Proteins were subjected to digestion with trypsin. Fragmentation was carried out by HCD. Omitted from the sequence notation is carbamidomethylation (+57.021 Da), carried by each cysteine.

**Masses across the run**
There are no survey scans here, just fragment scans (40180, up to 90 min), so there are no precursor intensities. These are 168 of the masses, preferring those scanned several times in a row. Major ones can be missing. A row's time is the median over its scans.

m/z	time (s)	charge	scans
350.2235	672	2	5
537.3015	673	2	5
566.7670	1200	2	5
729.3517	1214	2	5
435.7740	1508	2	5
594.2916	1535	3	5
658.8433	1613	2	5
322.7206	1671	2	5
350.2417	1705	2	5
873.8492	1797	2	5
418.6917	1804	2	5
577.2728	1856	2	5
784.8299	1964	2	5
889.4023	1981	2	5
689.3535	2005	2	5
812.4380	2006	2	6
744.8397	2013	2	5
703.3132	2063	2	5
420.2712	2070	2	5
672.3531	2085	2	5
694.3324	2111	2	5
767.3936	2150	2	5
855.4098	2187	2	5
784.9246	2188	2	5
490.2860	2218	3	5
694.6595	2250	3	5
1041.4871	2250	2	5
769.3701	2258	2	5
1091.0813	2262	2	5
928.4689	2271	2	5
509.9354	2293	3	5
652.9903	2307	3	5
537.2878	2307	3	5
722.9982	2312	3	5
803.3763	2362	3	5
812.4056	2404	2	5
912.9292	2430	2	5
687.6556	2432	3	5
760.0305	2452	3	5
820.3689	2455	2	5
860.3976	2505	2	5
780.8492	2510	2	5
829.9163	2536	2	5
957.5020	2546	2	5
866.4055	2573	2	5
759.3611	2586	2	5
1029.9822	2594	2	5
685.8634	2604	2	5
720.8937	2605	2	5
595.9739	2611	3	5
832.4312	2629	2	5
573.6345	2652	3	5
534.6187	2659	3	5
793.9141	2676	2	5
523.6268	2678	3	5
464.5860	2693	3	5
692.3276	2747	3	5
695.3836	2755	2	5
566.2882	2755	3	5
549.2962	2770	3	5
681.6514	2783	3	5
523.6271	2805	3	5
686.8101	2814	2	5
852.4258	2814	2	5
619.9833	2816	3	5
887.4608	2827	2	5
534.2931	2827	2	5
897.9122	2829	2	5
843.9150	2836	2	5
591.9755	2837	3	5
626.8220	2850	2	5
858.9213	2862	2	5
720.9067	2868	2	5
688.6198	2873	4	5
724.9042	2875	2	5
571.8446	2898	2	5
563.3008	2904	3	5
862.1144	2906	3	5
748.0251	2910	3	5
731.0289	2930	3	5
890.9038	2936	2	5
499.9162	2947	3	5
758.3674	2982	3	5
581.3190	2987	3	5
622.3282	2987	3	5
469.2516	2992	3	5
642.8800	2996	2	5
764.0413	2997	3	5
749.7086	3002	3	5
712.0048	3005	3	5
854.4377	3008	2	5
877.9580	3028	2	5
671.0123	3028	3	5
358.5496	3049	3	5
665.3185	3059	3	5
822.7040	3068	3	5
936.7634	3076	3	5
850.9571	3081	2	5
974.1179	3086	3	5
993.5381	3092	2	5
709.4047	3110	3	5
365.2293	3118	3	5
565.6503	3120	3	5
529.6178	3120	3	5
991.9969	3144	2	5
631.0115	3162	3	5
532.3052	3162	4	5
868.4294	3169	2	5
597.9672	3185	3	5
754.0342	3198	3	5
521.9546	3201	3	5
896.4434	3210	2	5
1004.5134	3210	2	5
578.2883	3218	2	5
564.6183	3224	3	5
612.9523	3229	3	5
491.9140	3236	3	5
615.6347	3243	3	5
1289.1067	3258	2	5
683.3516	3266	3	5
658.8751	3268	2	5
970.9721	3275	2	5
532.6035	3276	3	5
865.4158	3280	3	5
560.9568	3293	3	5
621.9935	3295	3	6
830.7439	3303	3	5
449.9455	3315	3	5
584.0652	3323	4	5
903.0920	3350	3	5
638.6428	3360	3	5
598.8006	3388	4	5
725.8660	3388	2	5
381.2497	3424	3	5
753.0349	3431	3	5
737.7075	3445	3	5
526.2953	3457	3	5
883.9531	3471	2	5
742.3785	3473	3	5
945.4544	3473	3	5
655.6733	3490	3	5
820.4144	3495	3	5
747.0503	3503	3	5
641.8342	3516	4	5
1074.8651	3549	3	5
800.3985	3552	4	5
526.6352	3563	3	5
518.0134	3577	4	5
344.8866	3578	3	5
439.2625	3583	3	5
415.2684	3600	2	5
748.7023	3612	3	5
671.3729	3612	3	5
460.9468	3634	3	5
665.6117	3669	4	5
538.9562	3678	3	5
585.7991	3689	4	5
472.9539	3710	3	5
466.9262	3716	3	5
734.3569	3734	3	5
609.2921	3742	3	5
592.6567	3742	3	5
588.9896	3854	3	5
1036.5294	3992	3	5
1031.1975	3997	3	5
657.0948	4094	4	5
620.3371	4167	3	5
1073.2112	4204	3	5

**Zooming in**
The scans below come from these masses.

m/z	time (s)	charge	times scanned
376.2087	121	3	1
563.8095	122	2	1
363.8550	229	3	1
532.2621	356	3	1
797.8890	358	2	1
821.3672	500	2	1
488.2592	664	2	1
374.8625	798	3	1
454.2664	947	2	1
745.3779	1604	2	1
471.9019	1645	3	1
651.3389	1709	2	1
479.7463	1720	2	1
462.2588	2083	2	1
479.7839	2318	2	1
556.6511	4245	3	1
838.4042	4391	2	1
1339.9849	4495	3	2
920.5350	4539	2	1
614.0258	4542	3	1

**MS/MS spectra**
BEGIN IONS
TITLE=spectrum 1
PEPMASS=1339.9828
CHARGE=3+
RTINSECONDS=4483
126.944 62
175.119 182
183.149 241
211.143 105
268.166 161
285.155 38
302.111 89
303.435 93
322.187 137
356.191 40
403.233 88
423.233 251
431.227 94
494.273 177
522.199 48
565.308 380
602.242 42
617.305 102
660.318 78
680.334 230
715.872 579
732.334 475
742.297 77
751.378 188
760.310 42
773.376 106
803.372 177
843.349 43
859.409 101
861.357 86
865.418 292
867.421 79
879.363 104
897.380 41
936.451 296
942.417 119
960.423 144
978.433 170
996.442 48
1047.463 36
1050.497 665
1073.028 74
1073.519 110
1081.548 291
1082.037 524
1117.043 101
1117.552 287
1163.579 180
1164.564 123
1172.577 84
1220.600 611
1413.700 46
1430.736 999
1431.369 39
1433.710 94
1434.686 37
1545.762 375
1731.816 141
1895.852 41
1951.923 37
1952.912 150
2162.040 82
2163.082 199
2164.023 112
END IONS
Identified fragments: 175.12 = y1 +R | 322.19 = y2 +F | 423.23 = y3 +T | 494.27 = y4 +A | 565.31 = y5 +A | 680.33 = y6 +D | 751.38 = y7 +A | 865.42 = y8 +N | 936.45 = y9 +A | 1050.50 = y10 +N | 1163.58 = y11 +L | 1220.60 = y12 +G | 1430.74 = y14 +PL | 715.87 = y14++ | 1545.76 = y15 +D | 773.38 = y15++ | 1731.82 = y16 +W | 2162.04 = y20 | 1081.55 = y20++ | 1117.04 = y21++ +A | 897.38 = b10 | 996.44 = b11 +V | 1951.92 = b21 | 1413.70 = y14-NH3 | 1073.03 = y20-NH3++ | 1172.58 = y22-NH3++ | 879.36 = b10-H2O | 978.43 = b11-H2O | 183.15 = PI-CO internal | 211.14 = PI internal | 268.17 = PIG internal | 285.16 = GVQ internal | 302.11 = WD internal | 356.19 = GVQA internal | 431.23 = PIGY internal | 522.20 = GYWD internal | 617.31 = PIGYW internal | 732.33 = PIGYWD internal | 1117.55 = y21++ 13C | 1952.91 = b21 13C
Interpretation: STSTSSSSATVSSTDLGVQAPIGYWDPLGLNANADAATFR at M+2
Confidence in the match: very high

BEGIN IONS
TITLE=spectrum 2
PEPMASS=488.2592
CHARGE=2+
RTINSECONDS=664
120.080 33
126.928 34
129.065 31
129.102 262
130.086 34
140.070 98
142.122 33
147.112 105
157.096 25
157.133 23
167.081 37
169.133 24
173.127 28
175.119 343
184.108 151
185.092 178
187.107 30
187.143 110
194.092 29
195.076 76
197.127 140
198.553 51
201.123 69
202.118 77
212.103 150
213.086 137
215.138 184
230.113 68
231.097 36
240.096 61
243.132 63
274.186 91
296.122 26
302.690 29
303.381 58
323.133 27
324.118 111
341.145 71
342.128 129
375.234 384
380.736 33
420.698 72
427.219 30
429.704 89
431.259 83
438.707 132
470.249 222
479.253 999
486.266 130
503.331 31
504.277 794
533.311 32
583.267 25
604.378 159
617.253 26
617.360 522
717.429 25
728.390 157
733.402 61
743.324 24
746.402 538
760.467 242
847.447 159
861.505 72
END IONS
Identified fragments: 175.12 = y1 +R | 274.19 = y2 +V | 375.23 = y3 +T | 504.28 = y4 +E | 617.36 = y5 +I | 746.40 = y6 +E | 847.45 = y7 +T | 230.11 = b2 +QT | 486.27 = y4-H2O | 728.39 = y6-H2O | 212.10 = b2-H2O | 213.09 = b2-NH3 | 341.15 = b3-H2O | 342.13 = b3-NH3 | 583.27 = b5-H2O | 202.12 = a2 | 479.25 = p-H2O++ | 173.13 = TV-CO internal | 201.12 = TV internal | 215.14 = EI-CO internal | 231.10 = TE internal | 243.13 = EI internal
Interpretation: QTEIETVR
Confidence in the match: very high

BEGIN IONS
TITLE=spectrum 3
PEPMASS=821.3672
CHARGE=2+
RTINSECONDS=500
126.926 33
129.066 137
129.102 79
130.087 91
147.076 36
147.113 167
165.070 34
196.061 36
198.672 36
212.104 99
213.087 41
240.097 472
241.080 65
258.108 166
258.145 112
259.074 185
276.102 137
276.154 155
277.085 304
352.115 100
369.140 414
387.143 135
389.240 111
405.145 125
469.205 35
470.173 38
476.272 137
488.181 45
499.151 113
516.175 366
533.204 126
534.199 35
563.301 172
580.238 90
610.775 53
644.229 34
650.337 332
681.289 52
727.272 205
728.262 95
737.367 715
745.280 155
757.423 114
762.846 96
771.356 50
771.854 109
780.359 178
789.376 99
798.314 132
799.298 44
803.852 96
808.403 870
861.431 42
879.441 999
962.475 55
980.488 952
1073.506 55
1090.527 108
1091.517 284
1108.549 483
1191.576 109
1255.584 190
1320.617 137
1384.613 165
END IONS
Identified fragments: 147.11 = y1 +K | 276.15 = y2 +E | 389.24 = y3 +L | 476.27 = y4 +S | 563.30 = y5 +S | 650.34 = y6 +S | 737.37 = y7 +S | 808.40 = y8 +A | 879.44 = y9 +A | 980.49 = y10 +T | 1108.55 = y11 +Q | 1255.58 = y12 +M(ox) | 1384.61 = y13 +E | 258.11 = b2 +EQ | 129.10 = y1-H2O | 130.09 = y1-NH3 | 258.15 = y2-H2O | 861.43 = y9-H2O | 962.48 = y10-H2O | 1090.53 = y11-H2O | 1091.52 = y11-NH3 | 1191.58 = y12-CH4SO | 240.10 = b2-H2O | 241.08 = b2-NH3 | 369.14 = b3-H2O | 516.18 = b4-H2O | 644.23 = b5-H2O | 745.28 = b6-H2O | 259.07 = EM(ox)-H2O internal | 276.10 = M(ox)Q internal | 277.09 = EM(ox) internal | 405.15 = QEM(ox) internal | 533.20 = QEM(ox)Q internal
Interpretation: EQEM(ox)QTAASSSSLEK
Confidence in the match: very high

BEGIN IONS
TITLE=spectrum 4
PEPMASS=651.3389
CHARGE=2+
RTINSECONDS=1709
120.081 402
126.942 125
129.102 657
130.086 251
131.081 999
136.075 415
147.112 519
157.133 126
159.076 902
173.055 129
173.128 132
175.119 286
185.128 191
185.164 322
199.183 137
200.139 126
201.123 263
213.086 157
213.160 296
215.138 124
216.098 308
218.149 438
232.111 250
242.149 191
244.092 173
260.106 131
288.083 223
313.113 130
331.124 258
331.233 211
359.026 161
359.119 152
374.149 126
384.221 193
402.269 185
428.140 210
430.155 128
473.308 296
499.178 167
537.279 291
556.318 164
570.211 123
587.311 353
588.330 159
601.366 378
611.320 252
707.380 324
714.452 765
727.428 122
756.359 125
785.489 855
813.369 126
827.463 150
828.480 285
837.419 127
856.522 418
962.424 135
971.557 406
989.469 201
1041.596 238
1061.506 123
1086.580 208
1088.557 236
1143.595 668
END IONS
Identified fragments: 147.11 = y1 +K | 218.15 = y2 +A | 331.23 = y3 +I | 402.27 = y4 +A | 473.31 = y5 +A | 601.37 = y6 +Q | 714.45 = y7 +L | 785.49 = y8 +A | 856.52 = y9 +A | 971.56 = y10 +D | 1086.58 = y11 +D | 1143.60 = y12 +G | 159.08 = b2 +SA | 216.10 = b3 +G | 331.12 = b4 +D | 129.10 = y1-H2O | 130.09 = y1-NH3 | 200.14 = y2-H2O | 201.12 = y2-NH3 | 313.11 = b4-H2O | 428.14 = b5-H2O | 499.18 = b6-H2O | 570.21 = b7-H2O | 131.08 = a2 | 157.13 = AL-CO internal | 173.06 = GD internal | 185.13 = AL internal | 242.15 = LQ internal | 244.09 = AGD internal | 288.08 = GDD internal | 359.12 = AGDD internal | 384.22 = AALQ internal
Interpretation: SAGDDAALQAAIAK
Confidence in the match: very high

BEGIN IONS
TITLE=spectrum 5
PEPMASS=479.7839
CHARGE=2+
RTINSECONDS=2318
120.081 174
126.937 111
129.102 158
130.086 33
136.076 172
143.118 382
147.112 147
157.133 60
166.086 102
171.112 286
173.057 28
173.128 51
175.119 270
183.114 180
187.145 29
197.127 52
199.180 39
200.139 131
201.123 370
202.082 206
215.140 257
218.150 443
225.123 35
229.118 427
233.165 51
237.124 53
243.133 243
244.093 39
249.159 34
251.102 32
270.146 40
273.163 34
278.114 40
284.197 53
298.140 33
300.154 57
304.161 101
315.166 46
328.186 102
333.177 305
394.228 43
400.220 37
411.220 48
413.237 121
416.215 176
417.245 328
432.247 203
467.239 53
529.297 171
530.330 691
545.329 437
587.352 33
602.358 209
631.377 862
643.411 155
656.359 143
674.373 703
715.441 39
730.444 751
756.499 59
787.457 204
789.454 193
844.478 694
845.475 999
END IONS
Identified fragments: 175.12 = y1 +R | 304.16 = y2 +E | 417.25 = y3 +I | 530.33 = y4 +L | 631.38 = y5 +T | 730.44 = y6 +V | 845.48 = y7 +D | 229.12 = b2 +LD | 328.19 = b3 +V | 400.22 = y3-NH3 | 411.22 = b4-H2O | 201.12 = a2
Interpretation: LDVTLIER
Confidence in the match: very high
Probably co-isolated: LGIELVDAK, charge 2, m/z 479.28; its peaks: 147.11 = y1 | 171.11 = b2 | 218.15 = y2 | 284.20 = b3 | 333.18 = y3 | 413.24 = b4 | 432.25 = y4 | 545.33 = y5 | 674.37 = y6 | 787.46 = y7 | 844.48 = y8

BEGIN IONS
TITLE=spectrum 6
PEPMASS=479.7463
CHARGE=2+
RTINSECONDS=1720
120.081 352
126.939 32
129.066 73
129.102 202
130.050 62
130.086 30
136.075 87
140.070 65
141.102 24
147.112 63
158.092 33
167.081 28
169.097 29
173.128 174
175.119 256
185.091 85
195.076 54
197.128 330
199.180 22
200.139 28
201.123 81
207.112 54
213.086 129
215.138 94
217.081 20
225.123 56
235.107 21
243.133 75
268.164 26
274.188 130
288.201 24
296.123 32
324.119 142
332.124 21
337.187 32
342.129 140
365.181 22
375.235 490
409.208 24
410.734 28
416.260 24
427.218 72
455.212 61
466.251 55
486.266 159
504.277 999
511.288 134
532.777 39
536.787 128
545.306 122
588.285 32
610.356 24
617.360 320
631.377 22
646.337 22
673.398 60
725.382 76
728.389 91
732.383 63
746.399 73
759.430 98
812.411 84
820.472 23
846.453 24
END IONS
Against scan 2, the neutral mass is about 17.03 Da lighter. The peaks in common include scan 2's y1, y2, y3, y4, y5 and y6. Moved by the same mass: that scan's b2 to 213.09.
Identified fragments: 175.12 = y1 +R | 274.19 = y2 +V | 375.24 = y3 +T | 504.28 = y4 +E | 617.36 = y5 +I | 746.40 = y6 +E | 213.09 = b2 +(pyro)-QT | 342.13 = b3 +E | 455.21 = b4 +I | 158.09 = y1-NH3 | 486.27 = y4-H2O | 728.39 = y6-H2O | 195.08 = b2-H2O | 324.12 = b3-H2O | 185.09 = a2 | 427.22 = a4 | 173.13 = TV-CO internal | 201.12 = TV internal | 215.14 = EI-CO internal | 225.12 = EI-H2O internal | 243.13 = EI internal
Interpretation: (pyro)-QTEIETVR
Confidence in the match: very high

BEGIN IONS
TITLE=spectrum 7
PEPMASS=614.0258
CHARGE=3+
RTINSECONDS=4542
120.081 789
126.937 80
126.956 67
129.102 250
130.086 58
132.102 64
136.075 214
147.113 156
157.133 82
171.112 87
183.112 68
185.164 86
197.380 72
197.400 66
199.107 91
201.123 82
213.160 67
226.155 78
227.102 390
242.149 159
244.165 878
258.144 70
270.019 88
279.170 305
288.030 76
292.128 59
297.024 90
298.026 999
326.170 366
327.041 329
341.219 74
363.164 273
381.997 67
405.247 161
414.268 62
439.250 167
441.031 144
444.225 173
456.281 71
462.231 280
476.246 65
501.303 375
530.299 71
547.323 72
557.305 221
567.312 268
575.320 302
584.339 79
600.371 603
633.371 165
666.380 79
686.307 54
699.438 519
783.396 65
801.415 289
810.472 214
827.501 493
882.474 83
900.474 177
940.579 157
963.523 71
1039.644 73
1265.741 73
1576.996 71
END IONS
Identified fragments: 147.11 = y1 +K | 244.17 = y2 +P | 414.27 = y4 +GL | 501.30 = y5 +S | 600.37 = y6 +V | 699.44 = y7 +V | 827.50 = y8 +Q | 940.58 = y9 +I | 1039.64 = y10 +V | 1265.74 = y12 +PE | 633.37 = y12++ | 171.11 = b2 +IG | 258.14 = b3 +S | 476.25 = b5 +FA | 575.32 = b6 +V | 801.42 = b8 +PE | 900.47 = b9 +V | 129.10 = y1-H2O | 130.09 = y1-NH3 | 226.16 = y2-H2O | 242.15 = y5-H2O++ | 341.22 = y7-H2O++ | 810.47 = y8-NH3 | 405.25 = y8-H2O++ | 557.31 = b6-H2O | 783.40 = b8-H2O | 882.47 = b9-H2O | 547.32 = a6 | 185.16 = VI-CO internal | 199.11 = PE-CO internal | 213.16 = VI internal | 227.10 = PE internal | 292.13 = GSF internal | 326.17 = VPE internal | 363.16 = GSFA internal | 567.31 = PEVIQ internal | 666.38 = PEVIQV internal | 120.08 = imm. F
Interpretation: IGSFAVPEVIQVVSGLPK
Confidence in the match: very high

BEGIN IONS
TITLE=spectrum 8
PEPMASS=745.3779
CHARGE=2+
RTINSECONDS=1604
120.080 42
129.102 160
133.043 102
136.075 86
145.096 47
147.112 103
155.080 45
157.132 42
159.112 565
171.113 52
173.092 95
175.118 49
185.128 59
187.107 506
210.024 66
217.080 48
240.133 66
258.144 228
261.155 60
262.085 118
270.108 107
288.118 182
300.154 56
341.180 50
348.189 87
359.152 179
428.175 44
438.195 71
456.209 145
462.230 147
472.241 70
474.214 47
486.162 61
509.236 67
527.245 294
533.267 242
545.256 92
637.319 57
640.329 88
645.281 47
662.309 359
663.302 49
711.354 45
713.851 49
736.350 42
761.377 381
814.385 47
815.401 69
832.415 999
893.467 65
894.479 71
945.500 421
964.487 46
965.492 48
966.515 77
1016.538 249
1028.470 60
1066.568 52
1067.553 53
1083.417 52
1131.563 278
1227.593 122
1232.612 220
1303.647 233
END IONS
Identified fragments: 147.11 = y1 +K | 261.16 = y2 +N | 348.19 = y3 +S | 462.23 = y4 +N | 533.27 = y5 +A | 662.31 = y6 +E | 761.38 = y7 +V | 832.42 = y8 +A | 945.50 = y9 +I | 1016.54 = y10 +A | 1131.56 = y11 +D | 1232.61 = y12 +T | 1303.65 = y13 +A | 187.11 = b2 +SV | 258.14 = b3 +A | 474.21 = b5 +TD | 545.26 = b6 +A | 129.10 = y1-H2O | 645.28 = y6-NH3 | 240.13 = b3-H2O | 341.18 = b4-H2O | 456.21 = b5-H2O | 527.25 = b6-H2O | 640.33 = b7-H2O | 159.11 = a2 | 145.10 = AT-CO internal | 155.08 = AT-H2O internal | 157.13 = AI-CO internal | 171.11 = VA internal | 173.09 = AT internal | 185.13 = AI internal | 217.08 = TD internal | 270.11 = ATD-H2O internal | 288.12 = ATD internal | 300.15 = DAI internal | 359.15 = ATDA internal
Interpretation: SVATDAIAVEANSNK
Confidence in the match: very high

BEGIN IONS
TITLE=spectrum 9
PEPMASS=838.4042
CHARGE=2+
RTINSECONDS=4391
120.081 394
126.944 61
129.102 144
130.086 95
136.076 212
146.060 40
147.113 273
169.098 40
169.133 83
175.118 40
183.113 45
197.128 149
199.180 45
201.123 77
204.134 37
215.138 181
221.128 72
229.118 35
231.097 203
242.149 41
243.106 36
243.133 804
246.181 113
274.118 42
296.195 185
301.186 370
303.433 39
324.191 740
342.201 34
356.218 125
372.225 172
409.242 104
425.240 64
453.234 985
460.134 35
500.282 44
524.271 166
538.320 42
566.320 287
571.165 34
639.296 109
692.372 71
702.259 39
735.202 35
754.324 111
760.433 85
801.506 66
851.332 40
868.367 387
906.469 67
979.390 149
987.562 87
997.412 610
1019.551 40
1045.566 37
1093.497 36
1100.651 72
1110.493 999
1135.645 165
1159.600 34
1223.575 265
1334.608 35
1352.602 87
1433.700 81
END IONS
Identified fragments: 147.11 = y1 +K | 246.18 = y2 +V | 409.24 = y3 +Y | 524.27 = y4 +D | 639.30 = y5 +D | 754.32 = y6 +D | 868.37 = y7 +N | 997.41 = y8 +E | 1110.49 = y9 +L | 1223.58 = y10 +I | 324.19 = b3 +(pyro)-QVI | 453.23 = b4 +E | 566.32 = b5 +I | 129.10 = y1-H2O | 130.09 = y1-NH3 | 851.33 = y7-NH3 | 979.39 = y8-H2O | 1334.61 = y11-H2O | 183.11 = a2 | 296.20 = a3 | 425.24 = a4 | 538.32 = a5 | 215.14 = IE-CO internal | 243.13 = IE internal | 342.20 = VIE internal | 356.22 = IEI internal | 460.13 = NDDD internal | 136.08 = imm. Y
Interpretation: (pyro)-QVIEILENDDDYVK
Confidence in the match: very high

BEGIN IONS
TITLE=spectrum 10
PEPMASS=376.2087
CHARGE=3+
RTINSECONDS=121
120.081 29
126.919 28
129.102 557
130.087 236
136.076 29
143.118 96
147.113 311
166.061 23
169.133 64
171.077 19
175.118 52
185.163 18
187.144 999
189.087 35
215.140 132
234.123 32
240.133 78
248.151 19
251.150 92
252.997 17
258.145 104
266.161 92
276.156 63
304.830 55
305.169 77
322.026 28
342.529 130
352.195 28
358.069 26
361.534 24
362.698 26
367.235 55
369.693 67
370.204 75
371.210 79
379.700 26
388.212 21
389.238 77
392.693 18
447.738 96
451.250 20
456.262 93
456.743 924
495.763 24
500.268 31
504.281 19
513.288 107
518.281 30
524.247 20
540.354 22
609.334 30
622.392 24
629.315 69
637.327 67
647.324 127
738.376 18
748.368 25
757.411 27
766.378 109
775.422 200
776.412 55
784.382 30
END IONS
Identified fragments: 147.11 = y1 +K | 276.16 = y2 +E | 389.24 = y3 +L | 518.28 = y4 +E | 647.32 = y5 +E | 775.42 = y6 +K | 388.21 = y6++ | 456.74 = y7++ +H | 304.83 = y7+++ | 513.29 = y8++ +L | 215.14 = b2 +TL | 352.20 = b3 +H | 609.33 = b5 +KE | 305.17 = b5++ | 738.38 = b6 +E | 369.69 = b6++ | 129.10 = y1-H2O | 130.09 = y1-NH3 | 258.15 = y2-H2O | 500.27 = y4-H2O | 629.32 = y5-H2O | 757.41 = y6-H2O | 379.70 = y6-NH3++ | 447.74 = y7-H2O++ | 504.28 = y8-H2O++ | 187.14 = a2 | 370.20 = p-H2O+++ | 251.15 = LH internal | 266.16 = HK internal | 524.25 = HKEE internal
Interpretation: TLHKEELEK
Confidence in the match: very high

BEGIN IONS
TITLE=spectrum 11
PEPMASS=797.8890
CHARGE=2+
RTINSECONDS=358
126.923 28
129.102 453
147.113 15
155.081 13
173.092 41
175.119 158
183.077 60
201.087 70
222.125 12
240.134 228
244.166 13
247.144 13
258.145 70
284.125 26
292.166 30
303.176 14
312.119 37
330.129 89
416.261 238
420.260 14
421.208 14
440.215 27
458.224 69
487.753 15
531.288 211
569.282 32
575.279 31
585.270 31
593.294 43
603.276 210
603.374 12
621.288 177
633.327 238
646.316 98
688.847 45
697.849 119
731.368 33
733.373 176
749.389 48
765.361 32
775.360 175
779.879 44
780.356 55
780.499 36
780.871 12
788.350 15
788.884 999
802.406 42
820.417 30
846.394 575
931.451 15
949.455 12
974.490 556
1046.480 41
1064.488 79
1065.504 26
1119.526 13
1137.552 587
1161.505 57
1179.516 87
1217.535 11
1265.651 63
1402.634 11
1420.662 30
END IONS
Identified fragments: 175.12 = y1 +R | 303.18 = y2 +Q | 416.26 = y3 +L | 531.29 = y4 +D | 646.32 = y5 +D | 775.36 = y6 +E | 846.39 = y7 +A | 974.49 = y8 +K | 487.75 = y8++ | 1137.55 = y9 +Y | 569.28 = y9++ | 1265.65 = y10 +K | 633.33 = y10++ | 697.85 = y11++ +E | 733.37 = y12++ +A | 201.09 = b2 +EA | 330.13 = b3 +E | 458.22 = b4 +K | 621.29 = b5 +Y | 749.39 = b6 +K | 820.42 = b7 +A | 949.46 = b8 +E | 1064.49 = b9 +D | 1179.52 = b10 +D | 1420.66 = b12 +LQ | 688.85 = y11-H2O++ | 183.08 = b2-H2O | 312.12 = b3-H2O | 440.22 = b4-H2O | 603.28 = b5-H2O | 731.37 = b6-H2O | 802.41 = b7-H2O | 931.45 = b8-H2O | 1046.48 = b9-H2O | 1161.51 = b10-H2O | 173.09 = a2 | 593.29 = a5 | 788.88 = p-H2O++ | 240.13 = EK-H2O internal | 258.15 = EK internal | 292.17 = KY internal | 420.26 = KYK internal | 421.21 = EKY internal
Interpretation: EAEKYKAEDDLQR
Confidence in the match: very high

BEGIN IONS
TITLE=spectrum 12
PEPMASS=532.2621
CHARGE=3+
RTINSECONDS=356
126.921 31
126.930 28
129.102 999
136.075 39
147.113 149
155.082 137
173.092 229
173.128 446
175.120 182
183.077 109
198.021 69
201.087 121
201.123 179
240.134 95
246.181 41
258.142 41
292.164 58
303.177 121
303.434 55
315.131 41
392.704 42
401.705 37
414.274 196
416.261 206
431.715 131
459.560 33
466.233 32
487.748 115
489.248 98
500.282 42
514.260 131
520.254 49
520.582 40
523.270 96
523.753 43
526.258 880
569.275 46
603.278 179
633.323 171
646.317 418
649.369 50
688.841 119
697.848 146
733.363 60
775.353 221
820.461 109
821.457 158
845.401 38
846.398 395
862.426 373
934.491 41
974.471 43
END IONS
Same neutral mass as scan 11, in a different charge state and at about the same time. Shared peaks include that scan's y6, y7, y8, y8++, y9++, y10++, y11++ and y12++.
Identified fragments: 175.12 = y1 +R | 303.18 = y2 +Q | 416.26 = y3 +L | 646.32 = y5 +DD | 775.35 = y6 +E | 846.40 = y7 +A | 974.47 = y8 +K | 487.75 = y8++ | 569.28 = y9++ +Y | 633.32 = y10++ +K | 697.85 = y11++ +E | 733.36 = y12++ +A | 489.25 = y12+++ | 201.09 = b2 +EA | 514.26 = y4-NH3 | 688.84 = y11-H2O++ | 183.08 = b2-H2O | 603.28 = b5-H2O | 401.71 = b7-H2O++ | 466.23 = b8-H2O++ | 523.75 = b9-H2O++ | 173.09 = a2 | 526.26 = p-H2O+++ | 240.13 = EK-H2O internal | 258.14 = EK internal | 292.16 = KY internal | 136.08 = imm. Y
Interpretation: EAEKYKAEDDLQR
Confidence in the match: very high

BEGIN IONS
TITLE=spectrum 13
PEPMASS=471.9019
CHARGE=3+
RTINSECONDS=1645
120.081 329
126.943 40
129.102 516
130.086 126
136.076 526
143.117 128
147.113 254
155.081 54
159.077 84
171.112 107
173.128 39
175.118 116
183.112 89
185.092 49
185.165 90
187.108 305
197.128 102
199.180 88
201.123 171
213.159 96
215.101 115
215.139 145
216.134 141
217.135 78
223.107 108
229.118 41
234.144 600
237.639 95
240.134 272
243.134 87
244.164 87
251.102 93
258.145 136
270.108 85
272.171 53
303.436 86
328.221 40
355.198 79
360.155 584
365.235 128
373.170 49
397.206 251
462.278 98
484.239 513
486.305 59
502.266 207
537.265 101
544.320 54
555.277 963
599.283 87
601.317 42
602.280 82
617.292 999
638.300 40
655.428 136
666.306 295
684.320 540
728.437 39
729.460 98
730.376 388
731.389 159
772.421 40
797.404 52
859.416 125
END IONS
Identified fragments: 147.11 = y1 +K | 234.14 = y2 +S | 397.21 = y3 +Y | 484.24 = y4 +S | 555.28 = y5 +A | 684.32 = y6 +E | 797.40 = y7 +L | 258.15 = b2 +KE | 355.20 = b3 +P | 502.27 = b4 +F | 617.29 = b5 +D | 730.38 = b6 +L | 859.42 = b7 +E | 129.10 = y1-H2O | 130.09 = y1-NH3 | 216.13 = y2-H2O | 537.27 = y5-H2O | 666.31 = y6-H2O | 240.13 = b2-H2O | 599.28 = b5-H2O | 159.08 = AS internal | 201.12 = DL-CO internal | 215.14 = LE-CO internal | 223.11 = SY-CO internal | 229.12 = DL internal | 243.13 = LE internal | 251.10 = SY internal | 360.16 = PFD internal | 602.28 = PFDLE internal | 120.08 = imm. F | 136.08 = imm. Y
Interpretation: KEPFDLEASYSK
Confidence in the match: very high

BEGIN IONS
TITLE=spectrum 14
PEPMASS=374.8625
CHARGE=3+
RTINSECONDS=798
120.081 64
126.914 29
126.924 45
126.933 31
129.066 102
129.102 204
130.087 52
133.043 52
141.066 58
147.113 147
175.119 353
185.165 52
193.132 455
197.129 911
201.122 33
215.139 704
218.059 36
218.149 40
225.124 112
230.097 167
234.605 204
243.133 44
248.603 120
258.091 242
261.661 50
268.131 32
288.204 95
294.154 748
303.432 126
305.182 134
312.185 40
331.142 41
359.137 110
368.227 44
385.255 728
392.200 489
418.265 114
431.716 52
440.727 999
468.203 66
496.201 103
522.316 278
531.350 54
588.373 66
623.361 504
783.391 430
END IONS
Identified fragments: 175.12 = y1 +R | 288.20 = y2 +I | 385.26 = y3 +P | 193.13 = y3++ | 522.32 = y4 +H | 261.66 = y4++ | 623.36 = y5 +T | 312.19 = y5++ | 783.39 = y6 +C | 392.20 = y6++ | 440.73 = y7++ +P | 294.15 = y7+++ | 243.13 = b2 +EL | 368.23 = y3-NH3 | 431.72 = y7-H2O++ | 225.12 = b2-H2O | 215.14 = a2 | 230.10 = PC-CO internal | 258.09 = PC internal | 359.14 = PCT internal | 496.20 = PCTH internal | 133.04 = imm. C(cam)
Interpretation: ELPCTHPIR
Confidence in the match: very high

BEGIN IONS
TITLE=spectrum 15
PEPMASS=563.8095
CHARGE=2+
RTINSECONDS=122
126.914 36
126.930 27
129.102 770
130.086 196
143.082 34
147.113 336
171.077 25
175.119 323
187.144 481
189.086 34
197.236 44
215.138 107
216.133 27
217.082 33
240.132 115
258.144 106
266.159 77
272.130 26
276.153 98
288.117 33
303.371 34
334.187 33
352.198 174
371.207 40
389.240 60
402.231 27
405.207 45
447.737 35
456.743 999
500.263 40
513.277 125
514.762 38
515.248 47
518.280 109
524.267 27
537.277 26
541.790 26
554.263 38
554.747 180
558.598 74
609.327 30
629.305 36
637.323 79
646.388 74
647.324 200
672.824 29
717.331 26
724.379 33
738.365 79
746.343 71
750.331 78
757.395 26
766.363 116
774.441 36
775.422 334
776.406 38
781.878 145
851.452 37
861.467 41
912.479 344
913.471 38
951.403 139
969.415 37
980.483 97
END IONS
The same neutral mass as scan 10, at another charge and at about the same time. Recurring here: scan 10's y1, y2, y3, y4, y5, y6, y7++ and y8++.
Identified fragments: 147.11 = y1 +K | 276.15 = y2 +E | 389.24 = y3 +L | 518.28 = y4 +E | 647.32 = y5 +E | 775.42 = y6 +K | 912.48 = y7 +H | 456.74 = y7++ | 513.28 = y8++ +L | 215.14 = b2 +TL | 352.20 = b3 +H | 609.33 = b5 +KE | 738.37 = b6 +E | 851.45 = b7 +L | 129.10 = y1-H2O | 130.09 = y1-NH3 | 258.14 = y2-H2O | 500.26 = y4-H2O | 629.31 = y5-H2O | 757.40 = y6-H2O | 447.74 = y7-H2O++ | 334.19 = b3-H2O | 187.14 = a2 | 266.16 = HK internal
Interpretation: TLHKEELEK
Confidence in the match: very high

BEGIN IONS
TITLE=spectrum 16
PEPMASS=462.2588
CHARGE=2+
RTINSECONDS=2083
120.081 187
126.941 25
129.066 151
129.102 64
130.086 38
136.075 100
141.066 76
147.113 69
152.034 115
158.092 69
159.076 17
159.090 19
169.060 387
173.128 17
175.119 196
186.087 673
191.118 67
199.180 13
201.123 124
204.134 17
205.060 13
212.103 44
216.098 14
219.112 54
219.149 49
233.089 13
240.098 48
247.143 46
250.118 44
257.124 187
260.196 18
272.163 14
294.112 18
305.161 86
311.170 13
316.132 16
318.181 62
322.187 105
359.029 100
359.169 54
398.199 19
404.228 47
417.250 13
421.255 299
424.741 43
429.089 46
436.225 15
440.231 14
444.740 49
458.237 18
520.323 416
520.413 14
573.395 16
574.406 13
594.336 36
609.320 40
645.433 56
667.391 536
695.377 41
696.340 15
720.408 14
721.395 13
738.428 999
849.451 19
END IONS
Identified fragments: 175.12 = y1 +R | 322.19 = y2 +F | 421.26 = y3 +V | 520.32 = y4 +V | 667.39 = y5 +F | 738.43 = y6 +A | 186.09 = b2 +GQ | 257.12 = b3 +A | 305.16 = y2-NH3 | 404.23 = y3-NH3 | 721.40 = y6-NH3 | 169.06 = b2-NH3 | 240.10 = b3-NH3 | 158.09 = a2 | 191.12 = AF-CO internal | 219.11 = AF internal | 219.15 = FV-CO internal | 247.14 = FV internal | 318.18 = AFV internal | 417.25 = AFVV internal | 120.08 = imm. F
Interpretation: GQAFVVFR
Confidence in the match: very high

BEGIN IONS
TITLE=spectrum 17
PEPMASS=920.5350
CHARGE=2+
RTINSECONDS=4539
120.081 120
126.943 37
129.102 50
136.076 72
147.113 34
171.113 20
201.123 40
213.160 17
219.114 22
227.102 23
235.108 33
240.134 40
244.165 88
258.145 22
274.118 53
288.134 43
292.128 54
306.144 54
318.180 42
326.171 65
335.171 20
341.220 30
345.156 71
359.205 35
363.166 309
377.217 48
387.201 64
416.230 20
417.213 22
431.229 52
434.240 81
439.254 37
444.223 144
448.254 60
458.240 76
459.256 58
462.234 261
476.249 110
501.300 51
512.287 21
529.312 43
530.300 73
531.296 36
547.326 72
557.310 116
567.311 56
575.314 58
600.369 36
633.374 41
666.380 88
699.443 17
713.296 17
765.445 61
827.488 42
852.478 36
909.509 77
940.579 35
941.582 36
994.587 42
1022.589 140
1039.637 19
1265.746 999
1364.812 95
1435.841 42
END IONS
Same neutral mass as scan 7, in a different charge state and at about the same time. Shared peaks include scan 7's y5, y6, y7, y8, y9, y10, y12 and y12++.
Identified fragments: 147.11 = y1 +K | 244.17 = y2 +P | 501.30 = y5 +SGL | 600.37 = y6 +V | 699.44 = y7 +V | 827.49 = y8 +Q | 940.58 = y9 +I | 1039.64 = y10 +V | 1265.75 = y12 +PE | 633.37 = y12++ | 1364.81 = y13 +V | 1435.84 = y14 +A | 171.11 = b2 +IG | 258.15 = b3 +S | 476.25 = b5 +FA | 575.31 = b6 +V | 129.10 = y1-H2O | 240.13 = b3-H2O | 387.20 = b4-H2O | 458.24 = b5-H2O | 557.31 = b6-H2O | 448.25 = a5 | 547.33 = a6 | 213.16 = VI internal | 219.11 = FA internal | 227.10 = PE internal | 235.11 = SF internal | 274.12 = GSF-H2O internal | 288.13 = SFA-H2O internal | 292.13 = GSF internal | 306.14 = SFA internal | 318.18 = FAV internal | 326.17 = VPE internal | 341.22 = VIQ internal | 363.17 = GSFA internal | 439.25 = PEVI internal | 567.31 = PEVIQ internal | 666.38 = PEVIQV internal | 120.08 = imm. F | 941.58 = y9 13C
Interpretation: IGSFAVPEVIQVVSGLPK
Confidence in the match: very high

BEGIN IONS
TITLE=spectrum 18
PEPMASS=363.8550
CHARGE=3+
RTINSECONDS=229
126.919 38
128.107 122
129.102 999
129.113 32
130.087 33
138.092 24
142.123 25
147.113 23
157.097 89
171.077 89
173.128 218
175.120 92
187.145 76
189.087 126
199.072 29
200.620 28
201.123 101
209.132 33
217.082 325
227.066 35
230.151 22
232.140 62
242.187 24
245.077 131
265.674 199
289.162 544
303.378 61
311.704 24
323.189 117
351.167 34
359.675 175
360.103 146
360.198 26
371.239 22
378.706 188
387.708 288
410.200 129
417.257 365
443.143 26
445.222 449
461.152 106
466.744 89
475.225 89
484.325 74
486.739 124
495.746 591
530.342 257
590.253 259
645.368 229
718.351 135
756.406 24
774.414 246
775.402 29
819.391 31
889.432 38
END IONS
Identified fragments: 175.12 = y1 +R | 232.14 = y2 +G | 289.16 = y3 +G | 417.26 = y4 +K | 209.13 = y4++ | 530.34 = y5 +L | 265.67 = y5++ | 645.37 = y6 +D | 323.19 = y6++ | 774.41 = y7 +E | 387.71 = y7++ | 889.43 = y8 +D | 445.22 = y8++ | 495.75 = y9++ +T | 201.12 = b2 +VT | 200.62 = y4-NH3++ | 756.41 = y7-H2O | 378.71 = y7-H2O++ | 486.74 = y9-H2O++ | 173.13 = a2 | 189.09 = TD-CO internal | 199.07 = TD-H2O internal | 217.08 = TD internal | 227.07 = DE-H2O internal | 242.19 = LK internal | 245.08 = DE internal | 360.10 = DED internal | 461.15 = TDED internal | 129.11 = imm. R
Interpretation: VTDEDLKGGR
Confidence in the match: very high
Probably co-isolated: GVLTKDDQGR, charge 3, m/z 363.53; its peaks: 157.10 = b2 | 360.20 = y3 | 475.23 = y4 | 590.25 = y5 | 718.35 = y6 | 819.39 = y7

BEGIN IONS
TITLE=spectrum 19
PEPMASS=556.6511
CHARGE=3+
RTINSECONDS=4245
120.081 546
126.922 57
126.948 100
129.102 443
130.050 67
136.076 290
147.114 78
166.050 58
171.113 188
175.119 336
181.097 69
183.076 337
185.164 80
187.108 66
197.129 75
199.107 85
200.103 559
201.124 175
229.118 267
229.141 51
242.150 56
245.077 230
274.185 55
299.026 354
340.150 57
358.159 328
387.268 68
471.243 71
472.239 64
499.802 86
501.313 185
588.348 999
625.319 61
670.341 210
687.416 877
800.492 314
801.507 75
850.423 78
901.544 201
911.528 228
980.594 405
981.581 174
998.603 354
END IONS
Identified fragments: 175.12 = y1 +R | 274.19 = y2 +V | 387.27 = y3 +L | 501.31 = y4 +N | 588.35 = y5 +S | 687.42 = y6 +V | 800.49 = y7 +I | 901.54 = y8 +T | 998.60 = y9 +P | 499.80 = y9++ | 200.10 = b2 +AQ | 670.34 = b6 | 980.59 = y9-H2O | 981.58 = y9-NH3 | 183.08 = b2-NH3 | 850.42 = b8-H2O | 171.11 = PT-CO internal | 181.10 = PT-H2O internal | 187.11 = VS internal | 199.11 = PT internal | 201.12 = ID-CO internal | 229.12 = ID internal | 242.15 = QI internal | 245.08 = DE internal | 340.15 = IDE-H2O internal | 358.16 = IDE internal | 471.24 = IDEL internal
Interpretation: AQIDELPTIVSNLVR
Confidence in the match: very high

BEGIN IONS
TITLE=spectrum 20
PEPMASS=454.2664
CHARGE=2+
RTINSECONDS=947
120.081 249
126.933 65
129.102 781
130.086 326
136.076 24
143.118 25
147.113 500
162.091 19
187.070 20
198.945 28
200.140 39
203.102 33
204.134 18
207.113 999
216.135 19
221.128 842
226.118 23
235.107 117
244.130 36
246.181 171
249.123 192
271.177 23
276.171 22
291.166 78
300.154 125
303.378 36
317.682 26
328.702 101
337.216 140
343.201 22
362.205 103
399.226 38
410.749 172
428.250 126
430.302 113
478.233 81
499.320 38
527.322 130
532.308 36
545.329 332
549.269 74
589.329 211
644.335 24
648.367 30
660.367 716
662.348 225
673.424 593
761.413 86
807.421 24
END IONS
Identified fragments: 147.11 = y1 +K | 246.18 = y2 +V | 430.30 = y4 +AL | 545.33 = y5 +D | 673.42 = y6 +K | 337.22 = y6++ | 410.75 = y7++ +F | 235.11 = b2 +SF | 478.23 = b4 +KD | 549.27 = b5 +A | 662.35 = b6 +L | 761.41 = b7 +V | 129.10 = y1-H2O | 130.09 = y1-NH3 | 527.32 = y5-H2O | 328.70 = y6-NH3++ | 644.34 = b6-H2O | 207.11 = a2 | 187.07 = DA internal | 216.14 = KD-CO internal | 244.13 = KD internal | 276.17 = FK internal | 300.15 = DAL internal | 399.23 = DALV internal | 428.25 = KDAL internal | 120.08 = imm. F
Interpretation: SFKDALVK
Confidence in the match: very high

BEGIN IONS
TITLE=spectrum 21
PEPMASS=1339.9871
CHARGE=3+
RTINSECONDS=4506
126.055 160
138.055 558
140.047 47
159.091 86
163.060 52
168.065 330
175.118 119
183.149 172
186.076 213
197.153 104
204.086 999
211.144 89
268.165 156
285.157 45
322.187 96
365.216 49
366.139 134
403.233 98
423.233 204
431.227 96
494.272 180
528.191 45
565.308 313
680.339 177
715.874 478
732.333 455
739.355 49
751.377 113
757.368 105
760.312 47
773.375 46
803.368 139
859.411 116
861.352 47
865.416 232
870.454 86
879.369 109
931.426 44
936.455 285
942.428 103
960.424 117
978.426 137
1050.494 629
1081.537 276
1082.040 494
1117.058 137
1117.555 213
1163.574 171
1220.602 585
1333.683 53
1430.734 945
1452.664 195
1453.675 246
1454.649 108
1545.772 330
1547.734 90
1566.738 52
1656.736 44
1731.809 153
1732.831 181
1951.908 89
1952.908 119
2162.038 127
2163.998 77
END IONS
Identified fragments: 175.12 = y1 +R | 322.19 = y2 +F | 423.23 = y3 +T | 494.27 = y4 +A | 565.31 = y5 +A | 680.34 = y6 +D | 751.38 = y7 +A | 865.42 = y8 +N | 936.46 = y9 +A | 1050.49 = y10 +N | 1163.57 = y11 +L | 1220.60 = y12 +G | 1333.68 = y13 +L | 1430.73 = y14 +P | 715.87 = y14++ | 1545.77 = y15 +D | 1081.54 = y20++ | 1117.06 = y21++ +A | 1951.91 = b21 | 879.37 = b10-H2O | 978.43 = b11-H2O | 183.15 = PI-CO internal | 211.14 = PI internal | 268.17 = PIG internal | 285.16 = GVQ internal | 431.23 = PIGY internal | 732.33 = PIGYWD internal | 159.09 = imm. W | 1082.04 = y20++ 13C | 1117.56 = y21++ 13C | 1952.91 = b21 13C
Interpretation: STSTSSSSATVSSTDLGVQAPIGYWDPLGLNANADAATFR at M+2
Confidence in the match: high

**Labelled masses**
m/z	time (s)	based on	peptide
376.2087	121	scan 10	TLHKEELEK
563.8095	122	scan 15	TLHKEELEK
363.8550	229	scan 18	VTDEDLKGGR
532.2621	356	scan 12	EAEKYKAEDDLQR
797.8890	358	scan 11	EAEKYKAEDDLQR
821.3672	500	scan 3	EQEM(ox)QTAASSSSLEK
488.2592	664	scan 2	QTEIETVR
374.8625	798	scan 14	ELPCTHPIR
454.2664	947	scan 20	SFKDALVK
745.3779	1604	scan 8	SVATDAIAVEANSNK
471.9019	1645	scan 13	KEPFDLEASYSK
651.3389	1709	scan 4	SAGDDAALQAAIAK
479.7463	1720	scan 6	(pyro)-QTEIETVR
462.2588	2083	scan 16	GQAFVVFR
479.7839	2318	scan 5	LDVTLIER
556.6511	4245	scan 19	AQIDELPTIVSNLVR
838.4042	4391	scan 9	(pyro)-QVIEILENDDDYVK
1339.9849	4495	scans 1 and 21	STSTSSSSATVSSTDLGVQAPIGYWDPLGLNANADAATFR at M+2
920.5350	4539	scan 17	IGSFAVPEVIQVVSGLPK
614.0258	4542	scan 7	IGSFAVPEVIQVVSGLPK